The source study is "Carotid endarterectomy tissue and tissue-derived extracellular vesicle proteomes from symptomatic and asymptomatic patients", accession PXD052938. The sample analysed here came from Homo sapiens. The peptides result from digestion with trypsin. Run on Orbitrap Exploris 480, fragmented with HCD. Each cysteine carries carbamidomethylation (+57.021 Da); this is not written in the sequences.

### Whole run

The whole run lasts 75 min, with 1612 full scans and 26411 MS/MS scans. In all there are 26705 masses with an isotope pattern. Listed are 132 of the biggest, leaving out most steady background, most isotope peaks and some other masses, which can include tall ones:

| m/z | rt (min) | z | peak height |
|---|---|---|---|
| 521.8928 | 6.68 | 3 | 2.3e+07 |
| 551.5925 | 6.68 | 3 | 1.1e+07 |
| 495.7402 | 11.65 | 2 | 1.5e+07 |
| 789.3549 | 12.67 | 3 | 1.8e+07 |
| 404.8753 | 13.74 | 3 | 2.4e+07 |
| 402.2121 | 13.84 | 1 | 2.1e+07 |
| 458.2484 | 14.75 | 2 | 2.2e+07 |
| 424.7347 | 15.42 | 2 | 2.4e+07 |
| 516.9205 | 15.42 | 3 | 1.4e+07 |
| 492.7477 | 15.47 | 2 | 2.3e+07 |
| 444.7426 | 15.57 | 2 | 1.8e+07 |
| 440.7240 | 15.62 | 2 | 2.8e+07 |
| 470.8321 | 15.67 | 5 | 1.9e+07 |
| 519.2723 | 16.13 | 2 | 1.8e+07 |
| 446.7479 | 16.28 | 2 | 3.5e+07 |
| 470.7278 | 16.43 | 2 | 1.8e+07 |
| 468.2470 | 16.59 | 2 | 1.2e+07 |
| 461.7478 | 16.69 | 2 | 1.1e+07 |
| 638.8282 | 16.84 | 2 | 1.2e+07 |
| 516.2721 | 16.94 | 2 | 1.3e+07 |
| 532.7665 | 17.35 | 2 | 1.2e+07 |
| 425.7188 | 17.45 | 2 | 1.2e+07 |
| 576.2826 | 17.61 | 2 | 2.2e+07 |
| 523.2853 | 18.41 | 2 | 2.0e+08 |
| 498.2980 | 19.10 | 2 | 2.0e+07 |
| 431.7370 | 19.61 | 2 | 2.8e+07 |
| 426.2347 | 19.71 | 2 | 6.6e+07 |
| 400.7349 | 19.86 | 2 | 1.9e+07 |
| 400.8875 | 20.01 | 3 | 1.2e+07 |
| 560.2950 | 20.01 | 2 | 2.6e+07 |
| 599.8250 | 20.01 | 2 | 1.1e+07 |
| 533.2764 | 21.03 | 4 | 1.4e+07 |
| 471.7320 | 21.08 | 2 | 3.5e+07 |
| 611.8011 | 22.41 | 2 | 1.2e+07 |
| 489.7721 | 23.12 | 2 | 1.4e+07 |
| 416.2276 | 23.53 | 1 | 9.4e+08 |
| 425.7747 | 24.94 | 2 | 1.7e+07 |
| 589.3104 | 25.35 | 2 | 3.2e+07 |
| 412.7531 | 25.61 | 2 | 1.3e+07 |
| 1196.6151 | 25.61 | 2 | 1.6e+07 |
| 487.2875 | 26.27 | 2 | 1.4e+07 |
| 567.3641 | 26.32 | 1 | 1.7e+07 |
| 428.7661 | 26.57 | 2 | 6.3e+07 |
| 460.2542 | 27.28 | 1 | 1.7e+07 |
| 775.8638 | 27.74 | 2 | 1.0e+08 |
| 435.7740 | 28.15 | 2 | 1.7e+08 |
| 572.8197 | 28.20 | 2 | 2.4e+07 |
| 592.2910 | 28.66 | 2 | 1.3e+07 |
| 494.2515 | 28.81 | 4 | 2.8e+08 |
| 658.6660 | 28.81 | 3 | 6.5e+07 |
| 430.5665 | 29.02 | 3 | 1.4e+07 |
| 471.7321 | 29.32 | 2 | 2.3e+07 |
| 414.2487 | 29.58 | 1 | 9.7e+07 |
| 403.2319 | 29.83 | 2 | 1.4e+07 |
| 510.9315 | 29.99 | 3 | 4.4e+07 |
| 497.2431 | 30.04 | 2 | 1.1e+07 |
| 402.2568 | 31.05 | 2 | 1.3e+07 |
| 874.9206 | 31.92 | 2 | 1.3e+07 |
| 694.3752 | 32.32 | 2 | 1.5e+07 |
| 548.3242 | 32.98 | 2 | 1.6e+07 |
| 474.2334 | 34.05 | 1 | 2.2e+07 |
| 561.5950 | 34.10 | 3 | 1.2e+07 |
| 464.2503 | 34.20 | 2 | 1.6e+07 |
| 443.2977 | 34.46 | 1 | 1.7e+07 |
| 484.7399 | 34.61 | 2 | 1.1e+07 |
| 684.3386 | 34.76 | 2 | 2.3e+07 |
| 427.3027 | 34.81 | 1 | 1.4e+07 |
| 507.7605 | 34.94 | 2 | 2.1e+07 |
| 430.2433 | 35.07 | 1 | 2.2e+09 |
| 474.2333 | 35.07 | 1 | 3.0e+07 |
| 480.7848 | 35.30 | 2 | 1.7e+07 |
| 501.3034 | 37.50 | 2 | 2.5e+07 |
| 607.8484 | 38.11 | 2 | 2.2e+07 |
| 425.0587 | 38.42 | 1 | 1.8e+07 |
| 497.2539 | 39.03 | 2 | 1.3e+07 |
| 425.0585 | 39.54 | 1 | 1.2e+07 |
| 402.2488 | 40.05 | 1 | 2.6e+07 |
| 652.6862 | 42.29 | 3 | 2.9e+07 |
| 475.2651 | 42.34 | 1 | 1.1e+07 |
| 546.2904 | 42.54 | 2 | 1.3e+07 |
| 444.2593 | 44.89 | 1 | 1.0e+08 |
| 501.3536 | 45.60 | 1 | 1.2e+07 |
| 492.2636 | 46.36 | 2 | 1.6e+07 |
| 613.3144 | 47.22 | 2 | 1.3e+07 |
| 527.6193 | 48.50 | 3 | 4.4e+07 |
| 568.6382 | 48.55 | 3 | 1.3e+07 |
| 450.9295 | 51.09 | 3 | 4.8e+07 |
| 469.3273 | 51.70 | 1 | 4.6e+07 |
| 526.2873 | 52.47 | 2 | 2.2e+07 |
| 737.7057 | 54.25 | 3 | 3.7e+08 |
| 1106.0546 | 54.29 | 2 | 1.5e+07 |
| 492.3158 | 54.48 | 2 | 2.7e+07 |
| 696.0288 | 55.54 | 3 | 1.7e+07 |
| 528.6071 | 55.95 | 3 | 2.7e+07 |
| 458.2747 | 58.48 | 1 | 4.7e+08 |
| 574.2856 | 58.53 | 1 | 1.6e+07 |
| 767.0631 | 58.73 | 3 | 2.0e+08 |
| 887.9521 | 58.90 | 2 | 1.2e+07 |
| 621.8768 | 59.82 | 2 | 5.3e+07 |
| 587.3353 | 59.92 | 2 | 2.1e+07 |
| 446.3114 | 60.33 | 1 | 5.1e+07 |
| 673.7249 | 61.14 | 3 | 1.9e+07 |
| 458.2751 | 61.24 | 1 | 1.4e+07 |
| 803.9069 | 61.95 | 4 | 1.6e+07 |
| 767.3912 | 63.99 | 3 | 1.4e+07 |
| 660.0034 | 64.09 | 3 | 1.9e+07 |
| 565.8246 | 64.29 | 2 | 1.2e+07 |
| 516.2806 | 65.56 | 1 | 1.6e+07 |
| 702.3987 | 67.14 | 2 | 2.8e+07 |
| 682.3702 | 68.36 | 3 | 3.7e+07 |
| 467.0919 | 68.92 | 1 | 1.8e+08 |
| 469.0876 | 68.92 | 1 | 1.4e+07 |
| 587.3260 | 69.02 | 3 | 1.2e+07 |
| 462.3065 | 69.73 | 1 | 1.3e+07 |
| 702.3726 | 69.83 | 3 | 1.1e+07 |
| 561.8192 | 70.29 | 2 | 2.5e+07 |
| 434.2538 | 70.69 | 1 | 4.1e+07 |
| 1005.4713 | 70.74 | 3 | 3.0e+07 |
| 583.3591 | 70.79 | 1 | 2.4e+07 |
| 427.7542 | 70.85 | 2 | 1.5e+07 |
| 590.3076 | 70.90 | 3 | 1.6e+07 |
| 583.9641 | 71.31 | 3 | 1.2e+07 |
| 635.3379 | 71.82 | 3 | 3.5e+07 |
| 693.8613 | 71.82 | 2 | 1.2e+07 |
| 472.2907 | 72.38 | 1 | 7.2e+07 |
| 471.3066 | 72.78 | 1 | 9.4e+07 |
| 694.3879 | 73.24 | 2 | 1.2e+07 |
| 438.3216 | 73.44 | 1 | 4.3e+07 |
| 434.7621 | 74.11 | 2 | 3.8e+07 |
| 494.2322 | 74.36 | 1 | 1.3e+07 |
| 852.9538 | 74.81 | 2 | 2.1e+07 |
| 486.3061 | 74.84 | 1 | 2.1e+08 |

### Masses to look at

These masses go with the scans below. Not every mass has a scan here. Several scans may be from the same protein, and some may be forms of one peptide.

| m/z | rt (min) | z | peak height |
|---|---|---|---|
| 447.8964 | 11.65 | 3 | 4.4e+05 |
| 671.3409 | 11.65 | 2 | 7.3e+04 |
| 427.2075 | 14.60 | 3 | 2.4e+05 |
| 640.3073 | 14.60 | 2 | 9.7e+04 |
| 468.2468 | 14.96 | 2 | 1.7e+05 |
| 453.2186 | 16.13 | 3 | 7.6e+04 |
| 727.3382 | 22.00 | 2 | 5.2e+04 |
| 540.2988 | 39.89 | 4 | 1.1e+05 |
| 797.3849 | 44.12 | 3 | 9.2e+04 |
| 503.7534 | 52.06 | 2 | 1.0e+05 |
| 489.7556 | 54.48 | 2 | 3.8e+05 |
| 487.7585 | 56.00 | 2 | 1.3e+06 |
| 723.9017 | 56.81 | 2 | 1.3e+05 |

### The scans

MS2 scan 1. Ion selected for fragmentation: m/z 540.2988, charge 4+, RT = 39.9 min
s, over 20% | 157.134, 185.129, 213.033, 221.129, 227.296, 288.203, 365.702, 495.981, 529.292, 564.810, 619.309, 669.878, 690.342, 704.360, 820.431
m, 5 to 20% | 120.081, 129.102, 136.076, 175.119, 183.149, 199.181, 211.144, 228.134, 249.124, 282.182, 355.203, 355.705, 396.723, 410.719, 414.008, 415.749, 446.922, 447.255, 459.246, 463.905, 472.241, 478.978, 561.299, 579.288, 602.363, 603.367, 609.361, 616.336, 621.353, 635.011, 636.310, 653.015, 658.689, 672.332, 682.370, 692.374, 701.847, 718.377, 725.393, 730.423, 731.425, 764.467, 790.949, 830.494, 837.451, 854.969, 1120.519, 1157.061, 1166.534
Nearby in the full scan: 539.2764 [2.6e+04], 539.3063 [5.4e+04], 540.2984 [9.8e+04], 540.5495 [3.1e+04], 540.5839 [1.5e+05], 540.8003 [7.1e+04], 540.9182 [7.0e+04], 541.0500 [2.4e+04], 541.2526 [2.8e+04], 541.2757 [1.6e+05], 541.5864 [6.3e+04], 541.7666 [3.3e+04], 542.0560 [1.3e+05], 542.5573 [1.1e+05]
Peak annotations:
| m/z | ion |
|---|---|
| 669.878 | y12++ |
| 564.810 | y10++ |
| 365.702 | y6++ |
| 820.431 | b8 |
| 157.134 | a2 |
| 529.292 | y9++ |
| 185.129 | b2 |
| 682.370 | y19+++ |
| 658.689 | y18+++ |
| 175.119 | y1 |
| 621.353 | y11++ |
| 692.374 | b7 |
| 447.255 | y12+++ isotope |
| 579.288 | b6 |
| 459.246 | b9++ |
| 635.011 | y17+++ |
| 446.922 | y12+++ |
| 854.969 | y15++ |
| 282.182 | int(PLA) |
| 725.393 | y13-NH3++ |
| 410.719 | b8++ |
| 609.361 | int(PLAIVD) |
Top candidate: LAAGHELQPLAIVDQRPSSR [0.99]
Protein: Gap junction alpha-1 protein (GJA1, P17302)

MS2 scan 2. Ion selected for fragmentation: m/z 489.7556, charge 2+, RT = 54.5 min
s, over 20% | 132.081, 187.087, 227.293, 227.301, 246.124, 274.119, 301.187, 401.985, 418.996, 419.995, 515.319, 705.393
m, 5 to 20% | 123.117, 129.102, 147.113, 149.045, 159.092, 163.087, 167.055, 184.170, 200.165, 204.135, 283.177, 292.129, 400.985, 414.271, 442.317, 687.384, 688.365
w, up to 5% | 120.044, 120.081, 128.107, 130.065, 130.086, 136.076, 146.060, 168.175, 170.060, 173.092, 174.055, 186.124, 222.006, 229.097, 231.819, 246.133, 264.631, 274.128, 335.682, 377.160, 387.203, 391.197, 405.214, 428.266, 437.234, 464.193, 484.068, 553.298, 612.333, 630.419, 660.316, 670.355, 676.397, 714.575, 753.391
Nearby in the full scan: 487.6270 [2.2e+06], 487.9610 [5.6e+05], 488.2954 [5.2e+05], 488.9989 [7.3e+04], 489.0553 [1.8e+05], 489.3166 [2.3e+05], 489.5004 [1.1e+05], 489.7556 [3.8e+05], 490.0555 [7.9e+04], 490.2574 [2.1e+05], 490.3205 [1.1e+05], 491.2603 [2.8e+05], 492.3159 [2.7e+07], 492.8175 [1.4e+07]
Peak annotations:
| m/z | ion |
|---|---|
| 301.187 | y3 |
| 246.124 | a2 |
| 705.393 | y6 |
| 274.119 | b2 |
| 515.319 | y5 |
| 414.271 | y4 |
| 147.113 | y1 |
| 204.135 | y2 |
| 688.365 | y6-NH3 |
| 129.102 | y1-H2O |
| 283.177 | y3-H2O |
| 292.129 | int(W(kyn)T) |
| 159.092 | W immonium |
| 687.384 | y6-H2O |
| 437.234 | y7-H2O++ |
| 186.124 | y2-H2O |
| 405.214 | int(W(kyn)TL) |
| 130.086 | y1-NH3 |
| 387.203 | int(W(kyn)TL-H2O) |
| 377.160 | int(WW(kyn)) |
| 660.316 | b5-H2O |
| 464.193 | b3 |
Top candidate: SWW(kyn)TLPGK [0.90]
Protein: Epithelial membrane protein 3 (EMP3, P54852)

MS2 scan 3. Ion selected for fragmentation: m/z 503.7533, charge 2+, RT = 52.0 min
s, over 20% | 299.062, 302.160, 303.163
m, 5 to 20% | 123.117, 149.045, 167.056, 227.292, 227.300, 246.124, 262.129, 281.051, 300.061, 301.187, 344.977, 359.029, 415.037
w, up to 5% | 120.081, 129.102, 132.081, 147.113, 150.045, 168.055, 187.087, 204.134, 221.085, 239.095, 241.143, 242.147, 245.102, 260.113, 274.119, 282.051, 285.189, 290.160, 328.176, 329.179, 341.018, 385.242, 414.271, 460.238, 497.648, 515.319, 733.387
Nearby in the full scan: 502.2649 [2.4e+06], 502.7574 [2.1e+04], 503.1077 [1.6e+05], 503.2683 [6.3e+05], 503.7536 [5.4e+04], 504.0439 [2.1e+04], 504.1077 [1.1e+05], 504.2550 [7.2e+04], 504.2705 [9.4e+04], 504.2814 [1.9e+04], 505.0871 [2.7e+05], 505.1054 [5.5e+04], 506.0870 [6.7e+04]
Peak annotations:
| m/z | ion |
|---|---|
| 301.187 | y3 |
| 246.124 | a2 |
| 733.387 | y6 |
| 274.119 | b2 |
| 515.319 | y5 |
| 204.134 | y2 |
| 129.102 | y1-H2O |
| 414.271 | y4 |
| 147.113 | y1 |
| 460.238 | y7++ |
Top candidate: SWW(diox)TLPGK [0.40]; none of these [0.60]
Protein: Epithelial membrane protein 3 (EMP3, P54852), if the peptide is right

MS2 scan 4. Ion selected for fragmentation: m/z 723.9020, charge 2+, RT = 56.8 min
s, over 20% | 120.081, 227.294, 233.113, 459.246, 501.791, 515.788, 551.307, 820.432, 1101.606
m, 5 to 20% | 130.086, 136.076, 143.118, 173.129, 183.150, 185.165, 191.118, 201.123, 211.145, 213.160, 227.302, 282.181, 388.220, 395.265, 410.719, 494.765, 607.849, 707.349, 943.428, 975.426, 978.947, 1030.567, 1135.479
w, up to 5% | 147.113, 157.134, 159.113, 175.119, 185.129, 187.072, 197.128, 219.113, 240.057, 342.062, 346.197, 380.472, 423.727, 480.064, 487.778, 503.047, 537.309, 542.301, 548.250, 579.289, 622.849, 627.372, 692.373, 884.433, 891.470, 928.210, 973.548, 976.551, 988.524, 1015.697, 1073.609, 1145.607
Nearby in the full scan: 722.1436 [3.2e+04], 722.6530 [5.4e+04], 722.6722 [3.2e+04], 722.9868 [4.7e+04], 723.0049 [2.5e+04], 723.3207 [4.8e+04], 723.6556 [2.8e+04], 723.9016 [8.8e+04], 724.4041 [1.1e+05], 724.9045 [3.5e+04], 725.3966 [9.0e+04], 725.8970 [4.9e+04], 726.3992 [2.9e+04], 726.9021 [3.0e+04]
Relative to scan 1, this peptide measures about 711.38 Da lighter. Recurring here: scan 1's b2, b6, b7, b8, b8++ and b9++.
Peak annotations:
| m/z | ion |
|---|---|
| 1101.606 | b11 |
| 551.307 | b11++ |
| 820.432 | b8 |
| 459.246 | b9++ |
| 515.788 | b10++ |
| 233.113 | y2 |
| 1030.567 | b10 |
| 282.181 | int(PLA) |
| 213.160 | int(IV) |
| 607.849 | b12++ |
| 410.719 | b8++ |
| 185.165 | int(IV-CO) |
| 183.150 | int(PL-CO) |
| 211.145 | int(PL) |
| 395.265 | int(PLAI) |
| 692.373 | b7 |
| 157.134 | a2 |
| 542.301 | b11-H2O++ |
| 185.129 | b2 |
| 579.289 | b6 |
| 627.372 | y6 |
| 1073.609 | a11 |
| 346.197 | y3 |
Top candidate: LAAGHELQPLAIVD [0.99]
Protein: Gap junction alpha-1 protein (GJA1, P17302)

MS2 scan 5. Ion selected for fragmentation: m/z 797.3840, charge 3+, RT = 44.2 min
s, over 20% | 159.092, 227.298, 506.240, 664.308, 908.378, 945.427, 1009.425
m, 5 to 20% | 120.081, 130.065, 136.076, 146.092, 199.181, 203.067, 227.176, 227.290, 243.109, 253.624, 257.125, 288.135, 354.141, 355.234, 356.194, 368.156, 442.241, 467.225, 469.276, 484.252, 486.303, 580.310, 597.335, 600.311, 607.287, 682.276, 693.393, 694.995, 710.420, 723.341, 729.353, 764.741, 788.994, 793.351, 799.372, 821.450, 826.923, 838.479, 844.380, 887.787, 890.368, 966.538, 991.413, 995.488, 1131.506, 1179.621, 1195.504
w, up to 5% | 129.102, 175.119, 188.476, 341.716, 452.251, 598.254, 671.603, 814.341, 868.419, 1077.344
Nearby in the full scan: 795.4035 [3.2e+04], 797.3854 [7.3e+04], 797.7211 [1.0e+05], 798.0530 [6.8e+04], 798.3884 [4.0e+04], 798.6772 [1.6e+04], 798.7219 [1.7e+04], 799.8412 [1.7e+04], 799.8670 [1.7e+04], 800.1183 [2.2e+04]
Peak annotations:
| m/z | ion |
|---|---|
| 1009.425 | y9 |
| 159.092 | W immonium |
| 506.240 | y4 |
| 664.308 | y6 |
| 908.378 | y8 |
| 945.427 | y9-CH4SO |
| 597.335 | b5 |
| 1195.504 | y10 |
| 793.351 | y7 |
| 710.420 | b6 |
| 253.624 | y4++ |
| 442.241 | y4-CH4SO |
| 1131.506 | y10-CH4SO |
| 844.380 | y8-CH4SO |
| 355.234 | b3 |
| 288.135 | int(TW) |
| 484.252 | int(LQNQ) |
| 838.479 | b7 |
| 580.310 | b5-NH3 |
| 199.181 | a2 |
| 600.311 | y6-CH4SO |
| 991.413 | y9-H2O |
| 257.125 | int(QQ) |
| 966.538 | b8 |
| 693.393 | b6-NH3 |
| 243.109 | int(QN) |
| 821.450 | b7-NH3 |
| 607.287 | y5 |
| 890.368 | y8-H2O |
| 356.194 | int(LQN) |
| 227.176 | b2 |
| 729.353 | y7-CH4SO |
| 469.276 | b4 |
| 175.119 | y1 |
| 598.254 | y10++ |
| 452.251 | b4-NH3 |
Top candidate: LLQNQIQQQTWTDEGTPSM(ox)R [0.99]
Protein: Leucyl-cystinyl aminopeptidase (LNPEP, Q9UIQ6)

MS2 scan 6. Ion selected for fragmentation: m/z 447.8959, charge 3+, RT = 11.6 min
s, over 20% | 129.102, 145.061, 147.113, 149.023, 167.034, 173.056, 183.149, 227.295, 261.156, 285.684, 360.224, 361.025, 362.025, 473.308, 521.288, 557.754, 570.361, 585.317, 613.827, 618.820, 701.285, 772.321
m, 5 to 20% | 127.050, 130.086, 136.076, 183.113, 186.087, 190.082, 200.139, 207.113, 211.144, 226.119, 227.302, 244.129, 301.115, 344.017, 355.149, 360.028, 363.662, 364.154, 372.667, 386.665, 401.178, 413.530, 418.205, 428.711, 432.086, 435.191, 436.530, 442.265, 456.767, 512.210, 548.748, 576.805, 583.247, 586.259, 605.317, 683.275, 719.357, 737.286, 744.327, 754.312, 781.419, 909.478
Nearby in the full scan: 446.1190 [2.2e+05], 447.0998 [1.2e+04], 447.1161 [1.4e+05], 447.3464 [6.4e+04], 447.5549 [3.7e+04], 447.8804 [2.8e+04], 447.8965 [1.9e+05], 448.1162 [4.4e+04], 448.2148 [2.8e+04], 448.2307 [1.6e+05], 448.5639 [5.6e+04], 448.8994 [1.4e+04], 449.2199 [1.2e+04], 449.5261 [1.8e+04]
Peak annotations:
| m/z | ion |
|---|---|
| 285.684 | y5++ |
| 570.361 | y5 |
| 261.156 | y2 |
| 360.224 | y3 |
| 772.321 | b7 |
| 129.102 | y1-H2O |
| 473.308 | y4 |
| 521.288 | y9++ |
| 585.317 | y10++ |
| 147.113 | y1 |
| 701.285 | b6 |
| 173.056 | b2 |
| 145.061 | a2 |
| 613.827 | y11++ |
| 183.149 | int(PI-CO) |
| 244.129 | y2-NH3 |
| 211.144 | int(PI) |
| 744.327 | a7 |
| 130.086 | y1-NH3 |
| 576.805 | y10-NH3++ |
| 754.312 | b7-H2O |
| 683.275 | b6-H2O |
| 456.767 | y8++ |
| 401.178 | int(ERD) |
| 586.259 | b5 |
| 435.191 | b8++ |
| 301.115 | b3 |
| 386.665 | b7++ |
| 186.087 | int(GQ) |
| 605.317 | y11-NH3++ |
Top candidate: DGQERDAPIVNK [0.99]
Protein: Fibronectin (FN1, P02751)

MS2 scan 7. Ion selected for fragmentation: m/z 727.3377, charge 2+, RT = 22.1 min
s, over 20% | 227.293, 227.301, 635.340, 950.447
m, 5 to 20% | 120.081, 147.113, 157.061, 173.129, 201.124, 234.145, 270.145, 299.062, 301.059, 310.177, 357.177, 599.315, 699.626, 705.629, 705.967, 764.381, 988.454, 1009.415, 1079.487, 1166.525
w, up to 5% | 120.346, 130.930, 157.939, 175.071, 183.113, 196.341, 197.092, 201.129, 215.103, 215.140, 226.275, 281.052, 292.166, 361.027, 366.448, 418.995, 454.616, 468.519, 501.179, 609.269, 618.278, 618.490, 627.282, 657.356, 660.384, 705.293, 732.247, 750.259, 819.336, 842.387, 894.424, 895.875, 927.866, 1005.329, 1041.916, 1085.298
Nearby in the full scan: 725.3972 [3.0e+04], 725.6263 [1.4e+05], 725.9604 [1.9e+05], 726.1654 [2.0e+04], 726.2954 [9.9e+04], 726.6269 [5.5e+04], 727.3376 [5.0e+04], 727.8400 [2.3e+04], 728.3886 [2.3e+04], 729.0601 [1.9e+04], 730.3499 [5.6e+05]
Peak annotations:
| m/z | ion |
|---|---|
| 950.447 | y8 |
| 635.340 | y5 |
| 201.124 | b2 |
| 310.177 | y2 |
| 1079.487 | y9 |
| 173.129 | a2 |
| 1166.525 | y10 |
| 357.177 | b4-H2O |
| 147.113 | y1 |
| 270.145 | b3-H2O |
| 764.381 | y6 |
| 618.278 | y11-H2O++ |
| 183.113 | b2-H2O |
| 819.336 | b8 |
| 627.282 | y11++ |
| 292.166 | y2-H2O |
Top candidate: LSSSEGEEPVEYK [0.99]
Protein: Integrin alpha-5 (ITGA5, P08648)

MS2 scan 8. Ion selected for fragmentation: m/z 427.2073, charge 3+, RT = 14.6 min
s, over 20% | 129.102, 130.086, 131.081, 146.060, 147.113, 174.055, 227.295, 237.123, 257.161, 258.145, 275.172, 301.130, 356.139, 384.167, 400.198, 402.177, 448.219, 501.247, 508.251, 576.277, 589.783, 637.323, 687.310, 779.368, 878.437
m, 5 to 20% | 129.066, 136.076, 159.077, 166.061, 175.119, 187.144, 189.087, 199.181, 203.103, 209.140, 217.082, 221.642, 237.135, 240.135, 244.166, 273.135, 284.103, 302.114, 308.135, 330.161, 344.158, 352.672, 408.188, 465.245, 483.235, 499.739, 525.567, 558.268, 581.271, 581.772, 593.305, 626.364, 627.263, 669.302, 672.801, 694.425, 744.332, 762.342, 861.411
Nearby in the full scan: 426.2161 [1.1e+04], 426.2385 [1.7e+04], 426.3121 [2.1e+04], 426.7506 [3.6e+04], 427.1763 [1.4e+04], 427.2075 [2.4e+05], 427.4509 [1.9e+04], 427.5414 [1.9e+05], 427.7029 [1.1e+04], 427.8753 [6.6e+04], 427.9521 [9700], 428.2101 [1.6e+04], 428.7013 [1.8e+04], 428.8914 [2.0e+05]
Peak annotations:
| m/z | ion |
|---|---|
| 301.130 | int(YH) |
| 129.102 | y1-H2O |
| 402.177 | b3 |
| 258.145 | y2-NH3 |
| 147.113 | y1 |
| 779.368 | y6 |
| 448.219 | y3-NH3 |
| 589.783 | y9++ |
| 576.277 | y4-NH3 |
| 237.123 | a2 |
| 687.310 | b6 |
| 400.198 | int(YHV) |
| 130.086 | y1-NH3 |
| 275.172 | y2 |
| 257.161 | y2-H2O |
| 501.247 | b4 |
| 878.437 | y7 |
| 384.167 | b3-H2O |
| 508.251 | y8++ |
| 558.268 | b5 |
| 136.076 | Y immonium |
| 593.305 | y4 |
| 273.135 | int(YH-CO) |
| 465.245 | y3 |
| 209.140 | int(HV-CO) |
| 499.739 | y8-NH3++ |
| 483.235 | b4-H2O |
| 861.411 | y7-NH3 |
| 344.158 | b6++ |
| 237.135 | int(HV) |
| 408.188 | b7++ |
| 352.672 | y5-H2O++ |
| 669.302 | b6-H2O |
| 581.271 | y9-NH3++ |
| 762.342 | y6-NH3 |
Top candidate: TYHVGEQW(kyn)QK [0.90]
Protein: Fibronectin (FN1, P02751)

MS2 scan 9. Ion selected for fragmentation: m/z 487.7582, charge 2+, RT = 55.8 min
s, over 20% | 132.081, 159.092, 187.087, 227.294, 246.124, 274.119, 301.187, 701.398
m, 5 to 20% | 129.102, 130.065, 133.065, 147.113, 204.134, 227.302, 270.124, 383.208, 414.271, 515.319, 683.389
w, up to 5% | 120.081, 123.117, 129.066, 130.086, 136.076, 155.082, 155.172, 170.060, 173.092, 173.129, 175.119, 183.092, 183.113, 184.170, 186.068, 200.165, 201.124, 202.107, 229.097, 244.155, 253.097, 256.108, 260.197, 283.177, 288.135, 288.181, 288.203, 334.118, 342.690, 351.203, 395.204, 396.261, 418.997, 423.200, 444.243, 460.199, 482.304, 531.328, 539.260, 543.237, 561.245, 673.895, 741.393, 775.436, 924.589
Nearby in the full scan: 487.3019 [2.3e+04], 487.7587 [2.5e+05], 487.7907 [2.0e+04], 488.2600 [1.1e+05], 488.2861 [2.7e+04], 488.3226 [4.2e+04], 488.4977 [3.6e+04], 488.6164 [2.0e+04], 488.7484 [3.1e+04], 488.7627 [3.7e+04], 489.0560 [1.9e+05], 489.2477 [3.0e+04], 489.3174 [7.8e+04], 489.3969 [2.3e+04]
Against scan 2, the neutral mass is about 3.99 Da lighter. Recurring here: scan 2's b2, y1, y2, y3, y4 and y5. Shifted by that mass: scan 2's b3 to 460.199, y6 to 701.398.
Peak annotations:
| m/z | ion |
|---|---|
| 301.187 | y3 |
| 246.124 | a2 |
| 701.398 | y6 |
| 274.119 | b2 |
| 159.092 | W immonium |
| 515.319 | y5 |
| 414.271 | y4 |
| 204.134 | y2 |
| 147.113 | y1 |
| 683.389 | y6-H2O |
| 270.124 | int(WT-H2O) |
| 129.102 | y1-H2O |
| 283.177 | y3-H2O |
| 342.690 | y6-NH3++ |
| 288.135 | int(WT) |
| 460.199 | b3 |
| 130.086 | y1-NH3 |
| 256.108 | b2-H2O |
| 543.237 | b4-H2O |
| 444.243 | y7++ |
| 351.203 | y6++ |
| 396.261 | y4-H2O |
| 155.082 | int(PG) |
| 561.245 | b4 |
Top candidate: SWWTLPGK [0.99]
Protein: Epithelial membrane protein 3 (EMP3, P54852)

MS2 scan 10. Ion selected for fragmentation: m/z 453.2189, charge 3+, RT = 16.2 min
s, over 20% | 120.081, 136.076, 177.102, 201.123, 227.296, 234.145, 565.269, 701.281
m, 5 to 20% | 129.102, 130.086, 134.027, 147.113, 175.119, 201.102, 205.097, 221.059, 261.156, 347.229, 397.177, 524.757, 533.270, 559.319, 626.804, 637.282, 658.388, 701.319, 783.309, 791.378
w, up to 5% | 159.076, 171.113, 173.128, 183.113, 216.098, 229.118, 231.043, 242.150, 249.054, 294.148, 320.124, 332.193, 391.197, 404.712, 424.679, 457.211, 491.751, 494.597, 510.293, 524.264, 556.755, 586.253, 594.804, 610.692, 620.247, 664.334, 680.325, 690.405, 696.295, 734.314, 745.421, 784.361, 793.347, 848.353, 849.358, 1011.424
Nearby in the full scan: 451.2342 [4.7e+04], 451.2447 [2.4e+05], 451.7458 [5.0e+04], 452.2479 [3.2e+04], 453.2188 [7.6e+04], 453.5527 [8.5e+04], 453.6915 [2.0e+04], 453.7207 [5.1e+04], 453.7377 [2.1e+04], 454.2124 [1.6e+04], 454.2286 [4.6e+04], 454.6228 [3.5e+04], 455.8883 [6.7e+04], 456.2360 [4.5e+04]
Peak annotations:
| m/z | ion |
|---|---|
| 201.123 | a2 |
| 565.269 | y9++ |
| 136.076 | Y immonium |
| 234.145 | y2 |
| 129.102 | y1-H2O |
| 147.113 | y1 |
| 533.270 | y9-CH4SO++ |
| 347.229 | y3 |
| 130.086 | y1-NH3 |
| 229.118 | b2 |
| 491.751 | y8++ |
| 1011.424 | b8 |
| 424.679 | b7++ |
| 734.314 | b6 |
| 391.197 | int(NYI) |
| 556.755 | y9-NH3++ |
| 848.353 | b7 |
| 784.361 | b7-CH4SO |
| 510.293 | y4 |
Top candidate: DIM(ox)RDSNYISK [0.99]
Protein: Platelet-derived growth factor receptor beta (PDGFRB, P09619)
Probably co-isolated: GFDEYM(ox)K, 2+, precursor 453.19. Ions: b2 205.097, y2 294.148, b3 320.124, y3 457.211, y4 586.253, y5 701.281

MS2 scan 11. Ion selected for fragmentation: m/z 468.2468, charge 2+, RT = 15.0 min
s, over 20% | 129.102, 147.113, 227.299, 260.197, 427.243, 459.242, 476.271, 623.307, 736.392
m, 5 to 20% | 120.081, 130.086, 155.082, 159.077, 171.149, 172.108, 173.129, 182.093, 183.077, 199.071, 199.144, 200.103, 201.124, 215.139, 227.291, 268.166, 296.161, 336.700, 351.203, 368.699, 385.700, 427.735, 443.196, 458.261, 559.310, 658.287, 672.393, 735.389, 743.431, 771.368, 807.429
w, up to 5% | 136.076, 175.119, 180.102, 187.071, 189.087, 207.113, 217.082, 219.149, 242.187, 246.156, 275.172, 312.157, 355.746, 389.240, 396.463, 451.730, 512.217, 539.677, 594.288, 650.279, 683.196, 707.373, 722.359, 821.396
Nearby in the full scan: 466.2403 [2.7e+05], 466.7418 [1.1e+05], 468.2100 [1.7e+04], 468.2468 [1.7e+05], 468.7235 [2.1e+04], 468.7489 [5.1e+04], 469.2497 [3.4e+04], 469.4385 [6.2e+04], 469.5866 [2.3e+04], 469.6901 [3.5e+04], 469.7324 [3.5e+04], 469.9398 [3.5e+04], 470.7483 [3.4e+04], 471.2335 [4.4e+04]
Peak annotations:
| m/z | ion |
|---|---|
| 459.242 | precursor-H2O++ |
| 147.113 | y1 |
| 260.197 | y2 |
| 476.271 | y4 |
| 623.307 | y5 |
| 129.102 | y1-H2O |
| 736.392 | y6 |
| 296.161 | b3-NH3 |
| 658.287 | b6-H2O |
| 130.086 | y1-NH3 |
| 443.196 | b4-NH3 |
| 368.699 | y6++ |
| 182.093 | b2-H2O |
| 672.393 | y6-CH4SO |
| 559.310 | y5-CH4SO |
| 200.103 | b2 |
| 458.261 | y4-H2O |
| 807.429 | y7 |
| 172.108 | a2 |
| 336.700 | y6-CH4SO++ |
| 183.077 | b2-NH3 |
| 743.431 | y7-CH4SO |
| 771.368 | b7-H2O |
| 199.071 | int(SE-H2O) |
| 217.082 | int(SE) |
| 189.087 | int(SE-CO) |
| 389.240 | y3 |
| 312.157 | y5++ |
| 242.187 | y2-H2O |
Top candidate: QALM(ox)SELK [0.99]
Protein: Platelet-derived growth factor receptor beta (PDGFRB, P09619) (or a close relative)

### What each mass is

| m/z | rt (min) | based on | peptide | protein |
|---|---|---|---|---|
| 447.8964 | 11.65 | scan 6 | DGQERDAPIVNK | FN1 |
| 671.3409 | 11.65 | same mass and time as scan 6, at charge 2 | DGQERDAPIVNK | FN1 |
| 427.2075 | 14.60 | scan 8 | TYHVGEQW(kyn)QK | FN1 |
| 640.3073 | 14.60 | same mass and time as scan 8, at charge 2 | TYHVGEQW(kyn)QK | FN1 |
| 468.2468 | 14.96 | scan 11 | QALM(ox)SELK | PDGFRB (or a close relative) |
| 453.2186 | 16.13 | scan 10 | DIM(ox)RDSNYISK | PDGFRB |
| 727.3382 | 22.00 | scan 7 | LSSSEGEEPVEYK | ITGA5 |
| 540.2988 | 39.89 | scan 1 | LAAGHELQPLAIVDQRPSSR | GJA1 |
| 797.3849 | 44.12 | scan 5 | LLQNQIQQQTWTDEGTPSM(ox)R | LNPEP |
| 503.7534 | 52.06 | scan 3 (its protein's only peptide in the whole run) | SWW(diox)TLPGK (only a guess) | EMP3, if the peptide is right (rests on one peptide) |
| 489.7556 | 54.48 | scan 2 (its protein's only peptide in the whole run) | SWW(kyn)TLPGK | EMP3 (rests on one peptide) |
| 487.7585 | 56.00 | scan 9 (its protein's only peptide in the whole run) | SWWTLPGK | EMP3 (rests on one peptide) |
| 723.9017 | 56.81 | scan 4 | LAAGHELQPLAIVD | GJA1 |

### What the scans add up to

- Scans 1 and 4: 2 peptides of Gap junction alpha-1 protein (GJA1, P17302). These scans cover residues 347-366 of its 382 residues.
- Scans 6 and 8: 2 peptides of Fibronectin (FN1, P02751). These scans cover residues 1158-1169 and 2392-2401 of its 2477 residues.
- Scans 10 and 11: 2 peptides of Platelet-derived growth factor receptor beta (PDGFRB, P09619). These scans cover residues 646-653 and 850-860 of its 1106 residues. 1 of the peptides could also come from a close relative.